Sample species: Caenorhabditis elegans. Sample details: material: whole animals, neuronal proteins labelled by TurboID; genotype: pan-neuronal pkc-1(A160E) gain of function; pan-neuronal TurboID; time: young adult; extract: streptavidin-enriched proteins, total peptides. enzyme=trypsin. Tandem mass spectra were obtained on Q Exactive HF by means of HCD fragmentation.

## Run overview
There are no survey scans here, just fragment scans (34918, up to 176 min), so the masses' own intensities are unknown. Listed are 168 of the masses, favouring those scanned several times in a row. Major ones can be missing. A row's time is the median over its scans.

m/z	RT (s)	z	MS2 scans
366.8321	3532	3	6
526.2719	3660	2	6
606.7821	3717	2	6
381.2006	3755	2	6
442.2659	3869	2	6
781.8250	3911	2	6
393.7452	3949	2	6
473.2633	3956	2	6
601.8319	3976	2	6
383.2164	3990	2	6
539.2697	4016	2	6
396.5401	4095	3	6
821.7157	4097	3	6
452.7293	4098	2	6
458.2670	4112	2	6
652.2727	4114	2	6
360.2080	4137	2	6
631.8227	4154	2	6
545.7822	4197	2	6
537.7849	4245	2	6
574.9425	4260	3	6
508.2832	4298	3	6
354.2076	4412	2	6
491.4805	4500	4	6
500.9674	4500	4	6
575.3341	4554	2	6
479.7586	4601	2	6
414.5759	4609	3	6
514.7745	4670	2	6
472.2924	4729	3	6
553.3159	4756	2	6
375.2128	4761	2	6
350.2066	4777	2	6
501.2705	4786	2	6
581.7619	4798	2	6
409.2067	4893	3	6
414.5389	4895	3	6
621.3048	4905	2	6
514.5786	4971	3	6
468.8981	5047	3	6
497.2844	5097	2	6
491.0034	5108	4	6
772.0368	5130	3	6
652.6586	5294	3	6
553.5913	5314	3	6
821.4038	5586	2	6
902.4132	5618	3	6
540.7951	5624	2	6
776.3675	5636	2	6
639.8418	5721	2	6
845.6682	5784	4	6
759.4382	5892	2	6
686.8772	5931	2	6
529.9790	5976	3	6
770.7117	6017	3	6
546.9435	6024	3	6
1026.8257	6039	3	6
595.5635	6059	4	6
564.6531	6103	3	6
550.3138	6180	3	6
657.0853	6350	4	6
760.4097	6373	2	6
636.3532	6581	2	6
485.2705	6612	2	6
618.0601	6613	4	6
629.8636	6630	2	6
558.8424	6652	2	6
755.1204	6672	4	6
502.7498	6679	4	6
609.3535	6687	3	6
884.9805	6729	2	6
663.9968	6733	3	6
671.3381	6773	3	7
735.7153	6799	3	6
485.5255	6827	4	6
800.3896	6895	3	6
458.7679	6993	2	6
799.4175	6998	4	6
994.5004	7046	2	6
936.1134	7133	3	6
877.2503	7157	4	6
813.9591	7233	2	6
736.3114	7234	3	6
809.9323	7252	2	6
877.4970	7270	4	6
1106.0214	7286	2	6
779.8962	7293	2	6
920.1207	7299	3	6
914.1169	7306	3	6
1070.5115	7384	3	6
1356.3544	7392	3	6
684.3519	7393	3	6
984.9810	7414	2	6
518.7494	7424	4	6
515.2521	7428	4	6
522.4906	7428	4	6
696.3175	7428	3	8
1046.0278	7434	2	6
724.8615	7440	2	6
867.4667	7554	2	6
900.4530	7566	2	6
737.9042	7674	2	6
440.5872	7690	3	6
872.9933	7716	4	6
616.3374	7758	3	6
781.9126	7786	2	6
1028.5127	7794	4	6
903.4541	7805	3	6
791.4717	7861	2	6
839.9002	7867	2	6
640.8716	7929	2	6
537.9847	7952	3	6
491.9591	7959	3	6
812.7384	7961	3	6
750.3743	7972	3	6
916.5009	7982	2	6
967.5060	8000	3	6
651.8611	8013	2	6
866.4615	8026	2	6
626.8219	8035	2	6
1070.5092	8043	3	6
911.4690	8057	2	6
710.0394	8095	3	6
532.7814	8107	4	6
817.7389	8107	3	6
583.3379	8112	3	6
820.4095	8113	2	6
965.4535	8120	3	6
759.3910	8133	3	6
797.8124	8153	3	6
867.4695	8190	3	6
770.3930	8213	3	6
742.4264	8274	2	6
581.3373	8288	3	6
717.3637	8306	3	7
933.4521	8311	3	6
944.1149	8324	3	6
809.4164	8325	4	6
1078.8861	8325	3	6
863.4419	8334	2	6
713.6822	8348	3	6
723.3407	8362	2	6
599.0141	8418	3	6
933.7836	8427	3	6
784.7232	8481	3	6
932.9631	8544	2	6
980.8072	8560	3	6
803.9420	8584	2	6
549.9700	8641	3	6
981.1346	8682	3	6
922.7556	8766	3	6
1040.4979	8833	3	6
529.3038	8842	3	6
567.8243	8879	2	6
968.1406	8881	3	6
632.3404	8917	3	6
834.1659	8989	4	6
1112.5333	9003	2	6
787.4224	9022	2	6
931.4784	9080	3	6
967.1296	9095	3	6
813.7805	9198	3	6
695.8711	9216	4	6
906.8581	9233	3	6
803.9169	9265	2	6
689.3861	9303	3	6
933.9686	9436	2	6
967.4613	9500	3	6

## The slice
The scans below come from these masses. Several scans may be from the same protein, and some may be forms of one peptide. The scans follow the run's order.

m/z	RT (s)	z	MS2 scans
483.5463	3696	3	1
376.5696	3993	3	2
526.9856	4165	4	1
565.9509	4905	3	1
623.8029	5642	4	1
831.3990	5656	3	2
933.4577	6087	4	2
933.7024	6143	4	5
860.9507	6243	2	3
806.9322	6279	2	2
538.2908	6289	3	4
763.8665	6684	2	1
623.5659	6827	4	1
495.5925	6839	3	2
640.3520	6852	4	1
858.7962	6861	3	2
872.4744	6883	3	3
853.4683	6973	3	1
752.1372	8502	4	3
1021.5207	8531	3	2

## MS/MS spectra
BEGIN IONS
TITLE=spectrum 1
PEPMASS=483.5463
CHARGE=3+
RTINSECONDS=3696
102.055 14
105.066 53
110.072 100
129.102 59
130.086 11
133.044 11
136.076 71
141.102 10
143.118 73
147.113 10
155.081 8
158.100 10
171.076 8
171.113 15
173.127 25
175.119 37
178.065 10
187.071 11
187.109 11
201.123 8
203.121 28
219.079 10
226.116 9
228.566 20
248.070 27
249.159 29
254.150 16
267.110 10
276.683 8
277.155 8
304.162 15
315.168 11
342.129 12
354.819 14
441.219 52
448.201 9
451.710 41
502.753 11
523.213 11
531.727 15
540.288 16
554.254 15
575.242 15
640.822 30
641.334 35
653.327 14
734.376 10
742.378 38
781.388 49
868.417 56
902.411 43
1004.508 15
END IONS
Match: EGLSC(cam)C(cam)TTVHER
ID confidence: near certain, 99%
Also possible: none found
Explained peaks:
102.055	a1
110.072	immonium H
133.044	immonium C(cam)
175.119	y1
187.071	b2
304.162	y2
441.219	y3
451.710	y7^2
523.213	y8-NH3^2
531.727	y8^2
540.288	y4
575.242	y9^2
641.334	y5
742.378	y6
902.411	y7

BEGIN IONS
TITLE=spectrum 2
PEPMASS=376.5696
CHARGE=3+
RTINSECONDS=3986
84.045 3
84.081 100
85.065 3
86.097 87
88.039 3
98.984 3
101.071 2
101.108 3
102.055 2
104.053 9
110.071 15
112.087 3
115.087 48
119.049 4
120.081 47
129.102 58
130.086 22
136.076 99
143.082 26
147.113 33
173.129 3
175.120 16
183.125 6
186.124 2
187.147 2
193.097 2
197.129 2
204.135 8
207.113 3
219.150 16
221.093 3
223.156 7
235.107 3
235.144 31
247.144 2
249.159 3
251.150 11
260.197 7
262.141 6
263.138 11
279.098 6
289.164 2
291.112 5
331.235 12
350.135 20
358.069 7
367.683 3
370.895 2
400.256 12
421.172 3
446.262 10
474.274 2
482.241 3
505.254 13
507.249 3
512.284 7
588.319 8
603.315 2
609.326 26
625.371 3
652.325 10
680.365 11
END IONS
Match: KKFVIHIDK
ID confidence: very likely, 95%
Also possible: none found
Explained peaks:
84.081	immonium K-NH3
86.097	immonium L/I
88.039	immonium D
101.108	a1
110.071	immonium H
120.081	immonium F
129.102	b2^2
130.086	y1-NH3
147.113	y1
262.141	y2
370.895	prec-NH3^3
512.284	y4
625.371	y5

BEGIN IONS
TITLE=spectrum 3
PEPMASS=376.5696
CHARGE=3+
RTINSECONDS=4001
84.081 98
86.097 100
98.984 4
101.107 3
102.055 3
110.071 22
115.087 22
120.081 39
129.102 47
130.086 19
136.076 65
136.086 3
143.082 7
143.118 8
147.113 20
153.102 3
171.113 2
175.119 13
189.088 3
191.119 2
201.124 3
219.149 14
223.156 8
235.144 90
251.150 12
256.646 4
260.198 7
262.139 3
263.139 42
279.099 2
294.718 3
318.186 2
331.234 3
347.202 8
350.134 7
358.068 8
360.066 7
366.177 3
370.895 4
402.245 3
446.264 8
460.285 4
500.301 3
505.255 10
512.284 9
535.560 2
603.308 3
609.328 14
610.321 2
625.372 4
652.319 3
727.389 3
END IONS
The same precursor as scan 2 and at about the same time. Shared peaks include scan 2's b2^2, y1, y2, y4 and y5.
Match: KKFVIHIDK
ID confidence: near certain, 99%
Also possible: none found
Explained peaks:
84.081	immonium K-NH3
86.097	immonium L/I
101.107	a1
110.071	immonium H
120.081	immonium F
129.102	b2^2
130.086	y1-NH3
147.113	y1
256.646	y4^2
262.139	y2
366.177	int HID
370.895	prec-NH3^3
500.301	y8^2
512.284	y4
625.372	y5

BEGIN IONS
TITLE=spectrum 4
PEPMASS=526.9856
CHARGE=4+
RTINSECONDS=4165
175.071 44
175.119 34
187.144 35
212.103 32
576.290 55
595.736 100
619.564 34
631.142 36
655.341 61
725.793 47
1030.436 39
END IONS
Match: DSIKPNPYC(cam)DDSHC(cam)LQR
ID confidence: very likely, 90%
Also possible: none found
Explained peaks:
175.071	a2
175.119	y1
212.103	int PN
576.290	y4
595.736	y9^2
655.341	b6
725.793	y11^2
1030.436	y8

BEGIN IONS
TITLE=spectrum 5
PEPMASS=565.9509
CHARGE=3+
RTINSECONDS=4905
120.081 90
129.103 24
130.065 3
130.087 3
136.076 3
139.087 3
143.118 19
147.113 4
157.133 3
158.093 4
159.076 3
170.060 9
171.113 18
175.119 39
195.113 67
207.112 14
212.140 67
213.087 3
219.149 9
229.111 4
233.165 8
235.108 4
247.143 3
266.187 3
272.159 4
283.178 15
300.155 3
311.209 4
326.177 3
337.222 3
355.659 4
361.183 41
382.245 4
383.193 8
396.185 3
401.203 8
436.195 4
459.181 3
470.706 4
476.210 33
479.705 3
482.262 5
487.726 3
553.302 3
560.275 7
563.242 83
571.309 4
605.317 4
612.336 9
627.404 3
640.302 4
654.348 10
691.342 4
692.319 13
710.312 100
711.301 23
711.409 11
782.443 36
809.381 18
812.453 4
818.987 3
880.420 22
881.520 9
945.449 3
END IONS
Match: no confident match

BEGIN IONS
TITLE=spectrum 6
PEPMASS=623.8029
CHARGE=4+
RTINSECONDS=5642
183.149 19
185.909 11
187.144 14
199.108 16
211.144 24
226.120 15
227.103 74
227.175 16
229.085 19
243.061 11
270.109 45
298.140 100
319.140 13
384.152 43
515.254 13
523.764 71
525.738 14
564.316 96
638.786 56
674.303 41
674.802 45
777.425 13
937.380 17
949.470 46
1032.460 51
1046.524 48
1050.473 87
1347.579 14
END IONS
Match: SVEMHHESLPEAVPGDNVGFNVK
ID confidence: very likely, 90%
Also possible: none found
Explained peaks:
183.149	int LP-CO
199.108	int PE-CO
211.144	int LP
227.103	int PE
270.109	int PGD
298.140	b3-H2O
319.140	int GFN
384.152	int PGDN
515.254	b14^3
523.764	y10^2
525.738	b9^2
564.316	y5
638.786	b11^2
674.303	b12^2
674.802	b12^2+i
777.425	y7
937.380	b8
949.470	y9
1032.460	b9-H2O
1046.524	y10
1050.473	b9
1347.579	b12

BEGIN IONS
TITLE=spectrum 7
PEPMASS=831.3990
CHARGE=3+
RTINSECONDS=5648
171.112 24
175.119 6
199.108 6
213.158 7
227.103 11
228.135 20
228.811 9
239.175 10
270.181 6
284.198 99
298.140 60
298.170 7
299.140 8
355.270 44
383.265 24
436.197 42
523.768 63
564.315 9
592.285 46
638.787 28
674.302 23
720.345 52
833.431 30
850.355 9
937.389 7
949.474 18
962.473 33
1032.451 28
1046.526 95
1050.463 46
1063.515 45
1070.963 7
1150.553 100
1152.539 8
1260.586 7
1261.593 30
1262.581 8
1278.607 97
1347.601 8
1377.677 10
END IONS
Same neutral mass as scan 6, in a different charge state and at about the same time. Recurring here: that scan's b9, b11^2, b12, b12^2, y5, y9, y10 and y10^2.
Match: SVEMHHESLPEAVPGDNVGFNVK
ID confidence: very likely, 90%
Also possible: none found
Explained peaks:
298.140	b3-H2O
523.768	y10^2
564.315	y5
638.787	b11^2
674.302	b12^2
850.355	b7
937.389	b8
949.474	y9
1032.451	b9-H2O
1046.526	y10
1050.463	b9
1347.601	b12
Probably mixed in: LGLVQSTEIQGVC(cam)TR, charge 2, m/z 830.94; its peaks: b2 171.112, y1 175.119, b3 284.198, b4 383.265, y3 436.197, y5 592.285, y6 720.345, y7 833.431, y8 962.473, y9 1063.515, y10 1150.553, y11 1278.607, y12 1377.677

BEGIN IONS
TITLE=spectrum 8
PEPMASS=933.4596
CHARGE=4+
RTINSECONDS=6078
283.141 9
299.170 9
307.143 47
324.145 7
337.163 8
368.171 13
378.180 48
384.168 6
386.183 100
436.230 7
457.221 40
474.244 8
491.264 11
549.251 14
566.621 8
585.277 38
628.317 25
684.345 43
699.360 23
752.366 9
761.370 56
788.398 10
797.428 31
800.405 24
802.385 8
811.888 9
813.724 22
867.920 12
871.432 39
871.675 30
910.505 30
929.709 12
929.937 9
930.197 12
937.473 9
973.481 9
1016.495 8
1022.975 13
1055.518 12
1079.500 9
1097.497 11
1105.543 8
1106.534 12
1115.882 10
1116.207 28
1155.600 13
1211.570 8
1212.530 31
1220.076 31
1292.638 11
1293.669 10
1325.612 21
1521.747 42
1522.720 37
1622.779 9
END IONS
Match: TFHAQVIIMNHPGQISNGYTPVLDC(cam)HTAHIAC(cam)K
ID confidence: near certain, 99%
Also possible: none found
Explained peaks:
283.141	int PGQ
299.170	int AQV
307.143	y2
337.163	int HAQ
368.171	b3-H2O
378.180	y3
386.183	b3
436.230	int HAQV
457.221	b4
474.244	y4-NH3
491.264	y4
549.251	y9^2
585.277	b5
628.317	y5
684.345	b6
699.360	y6
752.366	y13-H2O^2
761.370	y13^2
797.428	b7
800.405	y7
811.888	y14^2
813.724	y22^3
871.432	y31^4
871.675	y31^4+i
910.505	b8
937.473	y8
973.481	b18^2
1016.495	y27^3
1079.500	y9-H2O
1097.497	y9
1105.543	b20^2
1115.882	y30^3
1116.207	y30^3+i
1155.600	b10
1211.570	y22-NH3^2
1212.530	y10
1220.076	y22^2
1292.638	b11
1325.612	y11
1521.747	y13
1622.779	y14

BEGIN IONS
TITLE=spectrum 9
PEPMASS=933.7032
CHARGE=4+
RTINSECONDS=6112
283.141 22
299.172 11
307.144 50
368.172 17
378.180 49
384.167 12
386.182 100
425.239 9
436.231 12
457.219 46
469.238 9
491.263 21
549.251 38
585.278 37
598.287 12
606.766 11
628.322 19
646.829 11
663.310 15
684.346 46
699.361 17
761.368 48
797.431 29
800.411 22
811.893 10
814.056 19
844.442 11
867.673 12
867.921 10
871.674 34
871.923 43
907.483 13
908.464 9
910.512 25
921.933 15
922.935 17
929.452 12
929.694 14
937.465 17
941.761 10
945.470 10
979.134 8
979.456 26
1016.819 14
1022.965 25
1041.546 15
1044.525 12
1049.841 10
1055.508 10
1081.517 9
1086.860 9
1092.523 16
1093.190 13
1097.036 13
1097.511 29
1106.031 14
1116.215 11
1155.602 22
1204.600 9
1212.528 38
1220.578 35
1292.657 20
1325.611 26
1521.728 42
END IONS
Against scan 8, the neutral mass is about 0.97 Da heavier. Recurring here: that scan's y8, y9, y9^2, y10, y11, y13, y13^2 and y14^2. Shifted by that mass, divided by the ion's charge: that scan's b20^2 to 1106.031, y22^2 to 1220.578, y22^3 to 814.056, y27^3 to 1016.819, y30^3 to 1116.215.
Match: TFHAQVIIMNHPGQISN(deam)GYTPVLDC(cam)HTAHIAC(cam)K
ID confidence: near certain, 98%
Also possible: none found
Explained peaks:
283.141	int PGQ
299.172	int AQV
307.144	y2
368.172	b3-H2O
378.180	y3
386.182	b3
425.239	int PVLD
436.231	int HAQV
457.219	b4
469.238	y8^2
491.263	y4
549.251	y9^2
585.278	b5
598.287	int PGQISN(deam)
606.766	y10^2
628.322	y5
646.829	b11^2
663.310	y11^2
684.346	b6
699.361	y6
761.368	y13^2
797.431	b7
800.411	y7
811.893	y14^2
814.056	y22^3
844.442	b15^2
871.674	y31^4
871.923	y31^4+i
910.512	b8
921.933	y16^2
929.452	prec-NH3^4
937.465	y8
945.470	b17^2
979.134	y26^3
979.456	y17^2
1016.819	y27^3
1022.965	y18^2
1041.546	b9
1049.841	y28^3
1055.508	b19^2
1092.523	y29^3
1097.036	b20-H2O^2
1097.511	y9
1106.031	b20^2
1116.215	y30^3
1155.602	b10
1212.528	y10
1220.578	y22^2
1292.657	b11
1325.611	y11
1521.728	y13

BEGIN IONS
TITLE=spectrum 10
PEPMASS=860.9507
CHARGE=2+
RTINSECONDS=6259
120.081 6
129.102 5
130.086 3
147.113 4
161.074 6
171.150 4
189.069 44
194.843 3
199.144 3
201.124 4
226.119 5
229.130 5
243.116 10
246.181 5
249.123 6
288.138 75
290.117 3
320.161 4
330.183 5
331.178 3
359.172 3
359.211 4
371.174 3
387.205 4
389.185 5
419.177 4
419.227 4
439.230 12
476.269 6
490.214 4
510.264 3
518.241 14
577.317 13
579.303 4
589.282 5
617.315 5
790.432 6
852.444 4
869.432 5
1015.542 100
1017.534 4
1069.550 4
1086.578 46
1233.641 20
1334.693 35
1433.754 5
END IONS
Match: GMVVTFAPQNVTTEVK
ID confidence: near certain, 99%
Also possible: none found
Explained peaks:
120.081	immonium F
129.102	y1-H2O
130.086	y1-NH3
147.113	y1
161.074	a2
171.150	int VV-CO
189.069	b2
199.144	int VV
201.124	int VT
226.119	int PQ
246.181	y2
249.123	int TF
288.138	b3
320.161	int TFA
330.183	int MVV
359.211	a4
387.205	b4
419.227	int VTFA
439.230	int PQNV
476.269	y4
577.317	y5
617.315	b6-H2O
790.432	y7
852.444	prec-NH3^2
1015.542	y9
1069.550	y10-NH3
1086.578	y10
1233.641	y11
1334.693	y12
1433.754	y13

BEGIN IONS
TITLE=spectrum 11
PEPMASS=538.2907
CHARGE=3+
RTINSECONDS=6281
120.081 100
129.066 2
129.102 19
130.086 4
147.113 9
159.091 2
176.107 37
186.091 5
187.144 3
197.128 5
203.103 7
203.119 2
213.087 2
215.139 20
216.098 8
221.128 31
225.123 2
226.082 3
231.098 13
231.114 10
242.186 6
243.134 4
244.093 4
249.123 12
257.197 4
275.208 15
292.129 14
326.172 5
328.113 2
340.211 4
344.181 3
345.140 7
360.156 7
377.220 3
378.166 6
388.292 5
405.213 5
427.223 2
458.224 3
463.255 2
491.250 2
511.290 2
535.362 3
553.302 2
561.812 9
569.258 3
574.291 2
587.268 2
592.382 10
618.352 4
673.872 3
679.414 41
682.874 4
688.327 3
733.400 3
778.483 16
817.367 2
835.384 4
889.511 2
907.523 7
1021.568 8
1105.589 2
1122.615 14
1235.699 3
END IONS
Match: FTEITNEVSGFIKK
ID confidence: near certain, 99%
Also possible: none found
Explained peaks:
120.081	immonium F
129.102	y1-H2O
130.086	y1-NH3
147.113	y1
187.144	int IT-CO
197.128	int IT-H2O
203.103	int TE-CO
213.087	int TE-H2O
215.139	int IT
216.098	int TN
221.128	a2
225.123	int EI-H2O
226.082	int NE-H2O
231.098	int TE
231.114	b2-H2O
242.186	int IK
243.134	int EI
244.093	int NE
249.123	b2
257.197	y2-H2O
275.208	y2
292.129	int SGF
326.172	int TEI-H2O
340.211	y6^2
344.181	int TEI
345.140	int TNE
360.156	b3-H2O
378.166	b3
388.292	y3
405.213	int SGFI
458.224	int EITN
463.255	a4
491.250	b4
511.290	y9^2
535.362	y4
553.302	y10-NH3^2
561.812	y10^2
574.291	b5-H2O
592.382	y5
618.352	y11^2
673.872	y12-H2O^2
679.414	y6
682.874	y12^2
688.327	b6-H2O
733.400	y13^2
778.483	y7
817.367	b7-H2O
835.384	b7
889.511	y8-H2O
907.523	y8
1021.568	y9
1105.589	y10-NH3
1122.615	y10
1235.699	y11

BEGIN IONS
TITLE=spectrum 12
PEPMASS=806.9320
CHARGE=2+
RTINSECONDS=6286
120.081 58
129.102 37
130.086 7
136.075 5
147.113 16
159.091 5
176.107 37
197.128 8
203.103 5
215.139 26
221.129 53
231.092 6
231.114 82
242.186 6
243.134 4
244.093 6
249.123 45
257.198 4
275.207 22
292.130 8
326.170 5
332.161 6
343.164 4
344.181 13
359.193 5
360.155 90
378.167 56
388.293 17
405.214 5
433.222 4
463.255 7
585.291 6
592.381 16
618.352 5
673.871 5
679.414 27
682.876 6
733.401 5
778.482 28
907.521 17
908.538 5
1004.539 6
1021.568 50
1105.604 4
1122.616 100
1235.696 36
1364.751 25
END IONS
Same neutral mass as scan 11, at another charge and at about the same time. The peaks in common include scan 11's y7, y8, y9, y10, y11, y11^2, y12^2 and y13^2.
Match: FTEITNEVSGFIKK
ID confidence: near certain, 99%
Also possible: none found
Explained peaks:
120.081	immonium F
129.102	y1-H2O
130.086	y1-NH3
147.113	y1
197.128	int IT-H2O
215.139	int IT
221.129	a2
231.114	b2-H2O
242.186	int IK
243.134	int EI
244.093	int NE
249.123	b2
257.198	y2-H2O
275.207	y2
292.130	int SGF
326.170	int TEI-H2O
343.164	int NEV
344.181	int TEI
360.155	b3-H2O
378.167	b3
388.293	y3
405.214	int SGFI
592.381	y5
618.352	y11^2
673.871	y12-H2O^2
679.414	y6
682.876	y12^2
733.401	y13^2
778.482	y7
907.521	y8
1004.539	y9-NH3
1021.568	y9
1105.604	y10-NH3
1122.616	y10
1235.696	y11
1364.751	y12

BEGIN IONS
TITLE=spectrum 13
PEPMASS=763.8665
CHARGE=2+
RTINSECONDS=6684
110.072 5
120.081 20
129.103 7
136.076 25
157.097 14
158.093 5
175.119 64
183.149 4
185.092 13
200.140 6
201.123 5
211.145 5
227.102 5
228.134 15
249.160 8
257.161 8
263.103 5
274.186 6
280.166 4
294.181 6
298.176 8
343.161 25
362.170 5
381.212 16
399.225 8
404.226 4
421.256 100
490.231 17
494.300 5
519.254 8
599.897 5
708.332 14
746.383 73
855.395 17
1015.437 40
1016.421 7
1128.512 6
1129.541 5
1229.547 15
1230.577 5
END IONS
Match: SPLTIC(cam)FPEYSGR
ID confidence: near certain, 99%
Also possible: none found
Explained peaks:
120.081	immonium F
136.076	immonium Y
157.097	a2
158.093	y1-NH3
175.119	y1
183.149	int PL-CO
185.092	b2
211.145	int PL
227.102	int PE
280.166	b3-H2O
298.176	b3
381.212	b4-H2O
399.225	b4
494.300	b5-H2O
708.332	y6
855.395	y7
1015.437	y8
1128.512	y9
1229.547	y10

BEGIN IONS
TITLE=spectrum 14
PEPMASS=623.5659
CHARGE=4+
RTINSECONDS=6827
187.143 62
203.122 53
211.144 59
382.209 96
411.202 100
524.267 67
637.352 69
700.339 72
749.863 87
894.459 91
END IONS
Match: SPPELIEQVVMVDDDSDKPHLK
ID confidence: toss-up, 60%
Also possible: none found
Explained peaks:
524.267	b5
637.352	b6
700.339	y12^2
749.863	y13^2
894.459	b8

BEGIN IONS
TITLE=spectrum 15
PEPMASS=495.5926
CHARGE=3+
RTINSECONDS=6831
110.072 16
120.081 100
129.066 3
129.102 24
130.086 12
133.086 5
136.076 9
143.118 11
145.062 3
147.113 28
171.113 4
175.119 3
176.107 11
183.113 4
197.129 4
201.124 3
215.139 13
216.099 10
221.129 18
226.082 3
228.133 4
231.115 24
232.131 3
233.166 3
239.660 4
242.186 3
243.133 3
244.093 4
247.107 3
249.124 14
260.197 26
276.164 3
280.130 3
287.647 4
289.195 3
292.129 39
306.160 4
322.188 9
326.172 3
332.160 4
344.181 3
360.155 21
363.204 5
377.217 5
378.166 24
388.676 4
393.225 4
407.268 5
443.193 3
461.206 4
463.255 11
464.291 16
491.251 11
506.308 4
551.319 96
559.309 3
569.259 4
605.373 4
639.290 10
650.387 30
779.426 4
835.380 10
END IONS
Relative to scan 12, this peptide measures about 128.09 Da lighter. The peaks in common include that scan's b2, b3 and y1. Moved by the same mass: that scan's y3 to 260.197 (y2 here), y5 to 464.291 (y4 here), y6 to 551.319 (y5 here), y7 to 650.387 (y6 here), y8 to 779.426 (y7 here).
Match: FTEITNEVSGFIK
ID confidence: near certain, 99%
Also possible: none found
Explained peaks:
120.081	immonium F
129.102	y1-H2O
130.086	y1-NH3
145.062	int SG
147.113	y1
197.129	int IT-H2O
215.139	int IT
216.099	int TN
221.129	a2
226.082	int NE-H2O
231.115	b2-H2O
242.186	y2-H2O
243.133	int EI
244.093	int NE
249.124	b2
260.197	y2
276.164	y5^2
292.129	int SGF
326.172	int TEI-H2O
344.181	int TEI
360.155	b3-H2O
378.166	b3
407.268	y3
463.255	a4
464.291	y4
491.251	b4
551.319	y5
650.387	y6
779.426	y7
835.380	b7
Probably mixed in: ALHALVQEALGTHGFEMR, charge 4, m/z 495.76; its peaks: y1 175.119, y2 306.160, b3 322.188, b4 393.225, b5 506.308, y5 639.290

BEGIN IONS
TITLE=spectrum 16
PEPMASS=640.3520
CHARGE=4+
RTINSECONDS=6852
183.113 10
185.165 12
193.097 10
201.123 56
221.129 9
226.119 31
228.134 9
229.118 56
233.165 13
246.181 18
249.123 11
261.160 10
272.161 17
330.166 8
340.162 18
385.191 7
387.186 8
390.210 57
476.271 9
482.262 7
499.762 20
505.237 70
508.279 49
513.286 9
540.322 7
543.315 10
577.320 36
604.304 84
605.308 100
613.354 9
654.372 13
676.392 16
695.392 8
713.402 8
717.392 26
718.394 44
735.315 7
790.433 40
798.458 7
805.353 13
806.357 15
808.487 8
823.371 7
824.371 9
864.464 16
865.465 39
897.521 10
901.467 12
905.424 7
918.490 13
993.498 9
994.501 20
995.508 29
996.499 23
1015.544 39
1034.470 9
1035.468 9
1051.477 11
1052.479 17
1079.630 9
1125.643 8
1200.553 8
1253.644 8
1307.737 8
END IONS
Relative to scan 10, the neutral mass is about 837.49 Da heavier. The peaks in common include that scan's y2, y4, y5, y7 and y9. Shifted by that mass: that scan's b3 to 1125.643 (b11 here).
Match: VETGIIKPGMVVTFAPQNVTTEVK
ID confidence: near certain, 99%
Also possible: none found
Explained peaks:
201.123	a2
229.118	b2
246.181	y2
272.161	int TGI
330.166	b3
340.162	int PQN
385.191	int PGMV
387.186	b4
476.271	y4
482.262	b5-H2O
499.762	y9-NH3^2
508.279	y9^2
577.320	y5
613.354	b6
654.372	b13-H2O^2
676.392	y6
717.392	y13^2
790.433	y7
901.467	y8-NH3
918.490	y8
1015.544	y9
1125.643	b11
1307.737	b13-H2O

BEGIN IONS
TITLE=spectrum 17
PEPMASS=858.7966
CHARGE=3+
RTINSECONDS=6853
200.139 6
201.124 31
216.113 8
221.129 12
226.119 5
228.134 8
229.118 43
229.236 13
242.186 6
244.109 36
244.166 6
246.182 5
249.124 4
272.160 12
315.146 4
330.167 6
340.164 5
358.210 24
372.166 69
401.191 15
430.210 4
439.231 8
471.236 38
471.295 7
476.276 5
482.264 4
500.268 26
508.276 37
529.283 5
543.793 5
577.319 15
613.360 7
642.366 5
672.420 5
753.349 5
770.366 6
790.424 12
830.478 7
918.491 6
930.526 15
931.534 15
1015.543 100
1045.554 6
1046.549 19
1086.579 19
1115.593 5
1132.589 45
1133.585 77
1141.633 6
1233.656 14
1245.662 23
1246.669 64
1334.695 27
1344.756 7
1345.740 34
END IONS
Relative to scan 16, the neutral mass is about 15.99 Da heavier. Recurring here: that scan's b6, y2, y4, y5, y7, y8, y9 and y9^2. Shifted by that mass: scan 16's b11 to 1141.633.
Match: VETGIIKPGM(ox)VVTFAPQNVTTEVK
ID confidence: near certain, 98%
Also possible: none found
Explained peaks:
201.124	a2
229.118	b2
246.182	y2
272.160	int TGI
330.167	b3
340.164	int PQN
430.210	int KPGM(ox)
439.231	int PQNV
476.276	y4
482.264	b5-H2O
500.268	b5
508.276	y9^2
543.793	y10^2
577.319	y5
613.360	b6
790.424	y7
918.491	y8
1015.543	y9
1086.579	y10
1141.633	b11
1233.656	y11
1334.695	y12

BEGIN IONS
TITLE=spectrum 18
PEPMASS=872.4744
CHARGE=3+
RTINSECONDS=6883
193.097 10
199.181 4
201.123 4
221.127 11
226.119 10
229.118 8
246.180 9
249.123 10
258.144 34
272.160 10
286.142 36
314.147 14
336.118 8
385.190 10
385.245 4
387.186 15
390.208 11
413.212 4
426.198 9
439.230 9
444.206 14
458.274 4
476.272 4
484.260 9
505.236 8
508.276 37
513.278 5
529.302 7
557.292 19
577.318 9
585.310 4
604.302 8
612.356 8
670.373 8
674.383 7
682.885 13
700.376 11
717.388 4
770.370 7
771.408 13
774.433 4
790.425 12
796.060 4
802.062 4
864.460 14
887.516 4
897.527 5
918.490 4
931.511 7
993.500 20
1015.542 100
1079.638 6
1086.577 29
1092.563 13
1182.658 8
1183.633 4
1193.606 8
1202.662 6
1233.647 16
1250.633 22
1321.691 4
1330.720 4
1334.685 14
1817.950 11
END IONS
Relative to scan 16, this peptide measures about 57.02 Da heavier. Recurring here: scan 16's y2, y4, y5, y7, y8, y9, y9^2 and y13^2. Moved by the same mass: scan 16's b2 to 286.142, b3 to 387.186, b4 to 444.206, b6 to 670.373, b11 to 1182.658.
Match: (cam)-VETGIIKPGMVVTFAPQNVTTEVK
ID confidence: likely, 75%
Also possible: none found
Explained peaks:
201.123	int VT
221.127	int TF-CO
226.119	int PQ
229.118	int EV
246.180	y2
249.123	int TF
258.144	a2
272.160	int TGI
286.142	b2
385.190	int PGMV
385.245	int TGII
387.186	b3
426.198	b4-H2O
439.230	int PQNV
444.206	b4
476.272	y4
484.260	int PGMVV
508.276	y9^2
557.292	b5
577.318	y5
585.310	int PGMVVT
670.373	b6
682.885	b13-H2O^2
717.388	y13^2
790.425	y7
918.490	y8
1015.542	y9
1086.577	y10
1182.658	b11
1233.647	y11
1334.685	y12
1817.950	y17

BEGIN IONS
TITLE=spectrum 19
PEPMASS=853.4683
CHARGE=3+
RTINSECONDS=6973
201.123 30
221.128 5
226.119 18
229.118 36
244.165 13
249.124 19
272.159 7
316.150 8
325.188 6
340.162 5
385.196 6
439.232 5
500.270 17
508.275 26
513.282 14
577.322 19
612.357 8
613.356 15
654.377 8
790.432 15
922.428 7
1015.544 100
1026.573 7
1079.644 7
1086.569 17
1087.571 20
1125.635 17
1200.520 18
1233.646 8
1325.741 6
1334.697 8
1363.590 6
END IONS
Same neutral mass as scan 16, at another charge, but 2 min later. Shared peaks include that scan's b2, b6, b11, y5, y7, y9 and y9^2.
Match: VETGIIKPGMVVTFAPQNVTTEVK
ID confidence: very likely, 90%
Also possible: none found
Explained peaks:
201.123	a2
221.128	int TF-CO
226.119	int PQ
229.118	b2
249.124	int TF
272.159	int TGI
340.162	int PQN
439.232	int PQNV
500.270	b5
508.275	y9^2
577.322	y5
613.356	b6
654.377	b13-H2O^2
790.432	y7
1015.544	y9
1026.573	b10
1086.569	y10
1087.571	y10+i
1125.635	b11
1233.646	y11
1325.741	b13
1334.697	y12

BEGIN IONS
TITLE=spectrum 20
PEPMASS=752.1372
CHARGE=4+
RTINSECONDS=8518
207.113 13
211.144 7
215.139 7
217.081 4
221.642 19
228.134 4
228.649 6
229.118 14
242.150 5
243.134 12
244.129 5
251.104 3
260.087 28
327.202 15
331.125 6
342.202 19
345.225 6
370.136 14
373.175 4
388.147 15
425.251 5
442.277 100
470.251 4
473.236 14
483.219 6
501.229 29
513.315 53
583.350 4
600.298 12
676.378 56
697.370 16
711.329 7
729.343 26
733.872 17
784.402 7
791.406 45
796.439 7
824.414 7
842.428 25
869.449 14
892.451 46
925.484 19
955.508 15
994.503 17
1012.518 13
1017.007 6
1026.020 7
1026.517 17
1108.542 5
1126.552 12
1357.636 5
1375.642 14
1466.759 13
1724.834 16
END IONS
Match: SGDAGIVELIPTKPLC(cam)VESFTDYAPLGR
ID confidence: near certain, 99%
Also possible: none found
Explained peaks:
211.144	int IP
215.139	int EL-CO
217.081	int ES
221.642	y4^2
229.118	int VE
242.150	int AGI
243.134	int EL
260.087	b3
327.202	int PTK
331.125	b4
342.202	int IVE
345.225	y3
370.136	b5-H2O
388.147	b5
425.251	y4-NH3
442.277	y4
473.236	a6
483.219	b6-H2O
501.229	b6
513.315	y5
600.298	b7
676.378	y6
697.370	int PTKPLC(cam)
711.329	b8-H2O
729.343	b8
791.406	y7
824.414	b9-H2O
842.428	b9
892.451	y8
955.508	b10
1017.007	y18-H2O^2
1026.020	y18^2
1108.542	y10-H2O
1126.552	y10
1724.834	y15

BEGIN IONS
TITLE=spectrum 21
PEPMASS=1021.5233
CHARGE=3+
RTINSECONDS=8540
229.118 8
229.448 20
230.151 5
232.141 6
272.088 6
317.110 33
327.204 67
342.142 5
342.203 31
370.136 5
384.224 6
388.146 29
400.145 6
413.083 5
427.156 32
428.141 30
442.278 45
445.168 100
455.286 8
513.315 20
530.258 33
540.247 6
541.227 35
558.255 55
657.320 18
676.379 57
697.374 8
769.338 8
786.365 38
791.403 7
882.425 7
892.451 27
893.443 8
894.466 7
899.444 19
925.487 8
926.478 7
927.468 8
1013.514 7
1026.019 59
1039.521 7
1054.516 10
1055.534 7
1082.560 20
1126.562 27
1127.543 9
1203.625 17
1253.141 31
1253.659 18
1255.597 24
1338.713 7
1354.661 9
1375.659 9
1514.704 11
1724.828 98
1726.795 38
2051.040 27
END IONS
Relative to scan 20, this peptide measures about 57.03 Da heavier. Shared peaks include scan 20's y4, y5, y6, y7, y8, y10, y15 and y18^2. Shifted by that mass: that scan's b3 to 317.110, b4 to 388.146, b5 to 445.168, b6 to 558.255, b7 to 657.320.
Match: (cam)-SGDAGIVELIPTKPLC(cam)VESFTDYAPLGR
ID confidence: toss-up, 55%
Also possible: SGD(cam)AGIVELIPTKPLC(cam)VESFTDYAPLGR (long shot, 15%)
Too few site-determining ions to place the modification firmly.
Explained peaks (best match):
229.118	int VE
230.151	int TK
232.141	y2
317.110	b3
327.204	int PTK
342.203	int IVE
370.136	b4-H2O
388.146	b4
427.156	b5-H2O
442.278	y4
445.168	b5
455.286	int IVEL
513.315	y5
530.258	a6
540.247	b6-H2O
558.255	b6
657.320	b7
676.379	y6
697.374	int PTKPLC(cam)
786.365	b8
791.403	y7
892.451	y8
899.444	b9
1026.019	y18^2
1039.521	y9
1082.560	y19^2
1126.562	y10
1203.625	y21^2
1255.597	y11
1338.713	b13
1354.661	y12
1514.704	y13
1724.828	y15
2051.040	y18

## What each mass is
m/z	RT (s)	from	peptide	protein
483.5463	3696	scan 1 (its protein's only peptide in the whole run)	EGLSC(cam)C(cam)TTVHER	sptl-2 (rests on one peptide)
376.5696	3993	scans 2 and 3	KKFVIHIDK	rpl-26
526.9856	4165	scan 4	DSIKPNPYC(cam)DDSHC(cam)LQR	uba-5
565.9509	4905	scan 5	unlabelled	-
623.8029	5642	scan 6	SVEMHHESLPEAVPGDNVGFNVK	eef-1A.1
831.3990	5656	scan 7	SVEMHHESLPEAVPGDNVGFNVK	eef-1A.1
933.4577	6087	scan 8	TFHAQVIIMNHPGQISNGYTPVLDC(cam)HTAHIAC(cam)K	eef-1A.1
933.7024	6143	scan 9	TFHAQVIIMNHPGQISN(deam)GYTPVLDC(cam)HTAHIAC(cam)K	eef-1A.1
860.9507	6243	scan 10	GMVVTFAPQNVTTEVK	eef-1A.1
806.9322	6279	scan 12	FTEITNEVSGFIKK	eef-1A.1
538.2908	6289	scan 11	FTEITNEVSGFIKK	eef-1A.1
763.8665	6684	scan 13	SPLTIC(cam)FPEYSGR	goa-1
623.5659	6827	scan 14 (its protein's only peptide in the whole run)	SPPELIEQVVMVDDDSDKPHLK (uncertain)	gly-7, if the peptide is right (rests on one peptide)
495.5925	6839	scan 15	FTEITNEVSGFIK	eef-1A.1
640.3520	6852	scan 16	VETGIIKPGMVVTFAPQNVTTEVK	eef-1A.1
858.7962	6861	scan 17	VETGIIKPGM(ox)VVTFAPQNVTTEVK	eef-1A.1
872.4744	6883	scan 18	(cam)-VETGIIKPGMVVTFAPQNVTTEVK (uncertain)	eef-1A.1, if the peptide is right
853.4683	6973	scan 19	VETGIIKPGMVVTFAPQNVTTEVK	eef-1A.1
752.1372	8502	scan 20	SGDAGIVELIPTKPLC(cam)VESFTDYAPLGR	eef-1A.1
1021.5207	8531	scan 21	(cam)-SGDAGIVELIPTKPLC(cam)VESFTDYAPLGR (uncertain)	eef-1A.1, if the peptide is right

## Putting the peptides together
- Scans 6, 7, 8, 9, 10, 11, 12, 15, 16, 17, 19 and 20: 7 peptides of Elongation factor 1-alpha (eef-1A.1, P53013). These scans cover residues 167-180, 267-313, 339-371 and 396-423 of its 463 residues. Scans 18 and 21 may belong here too.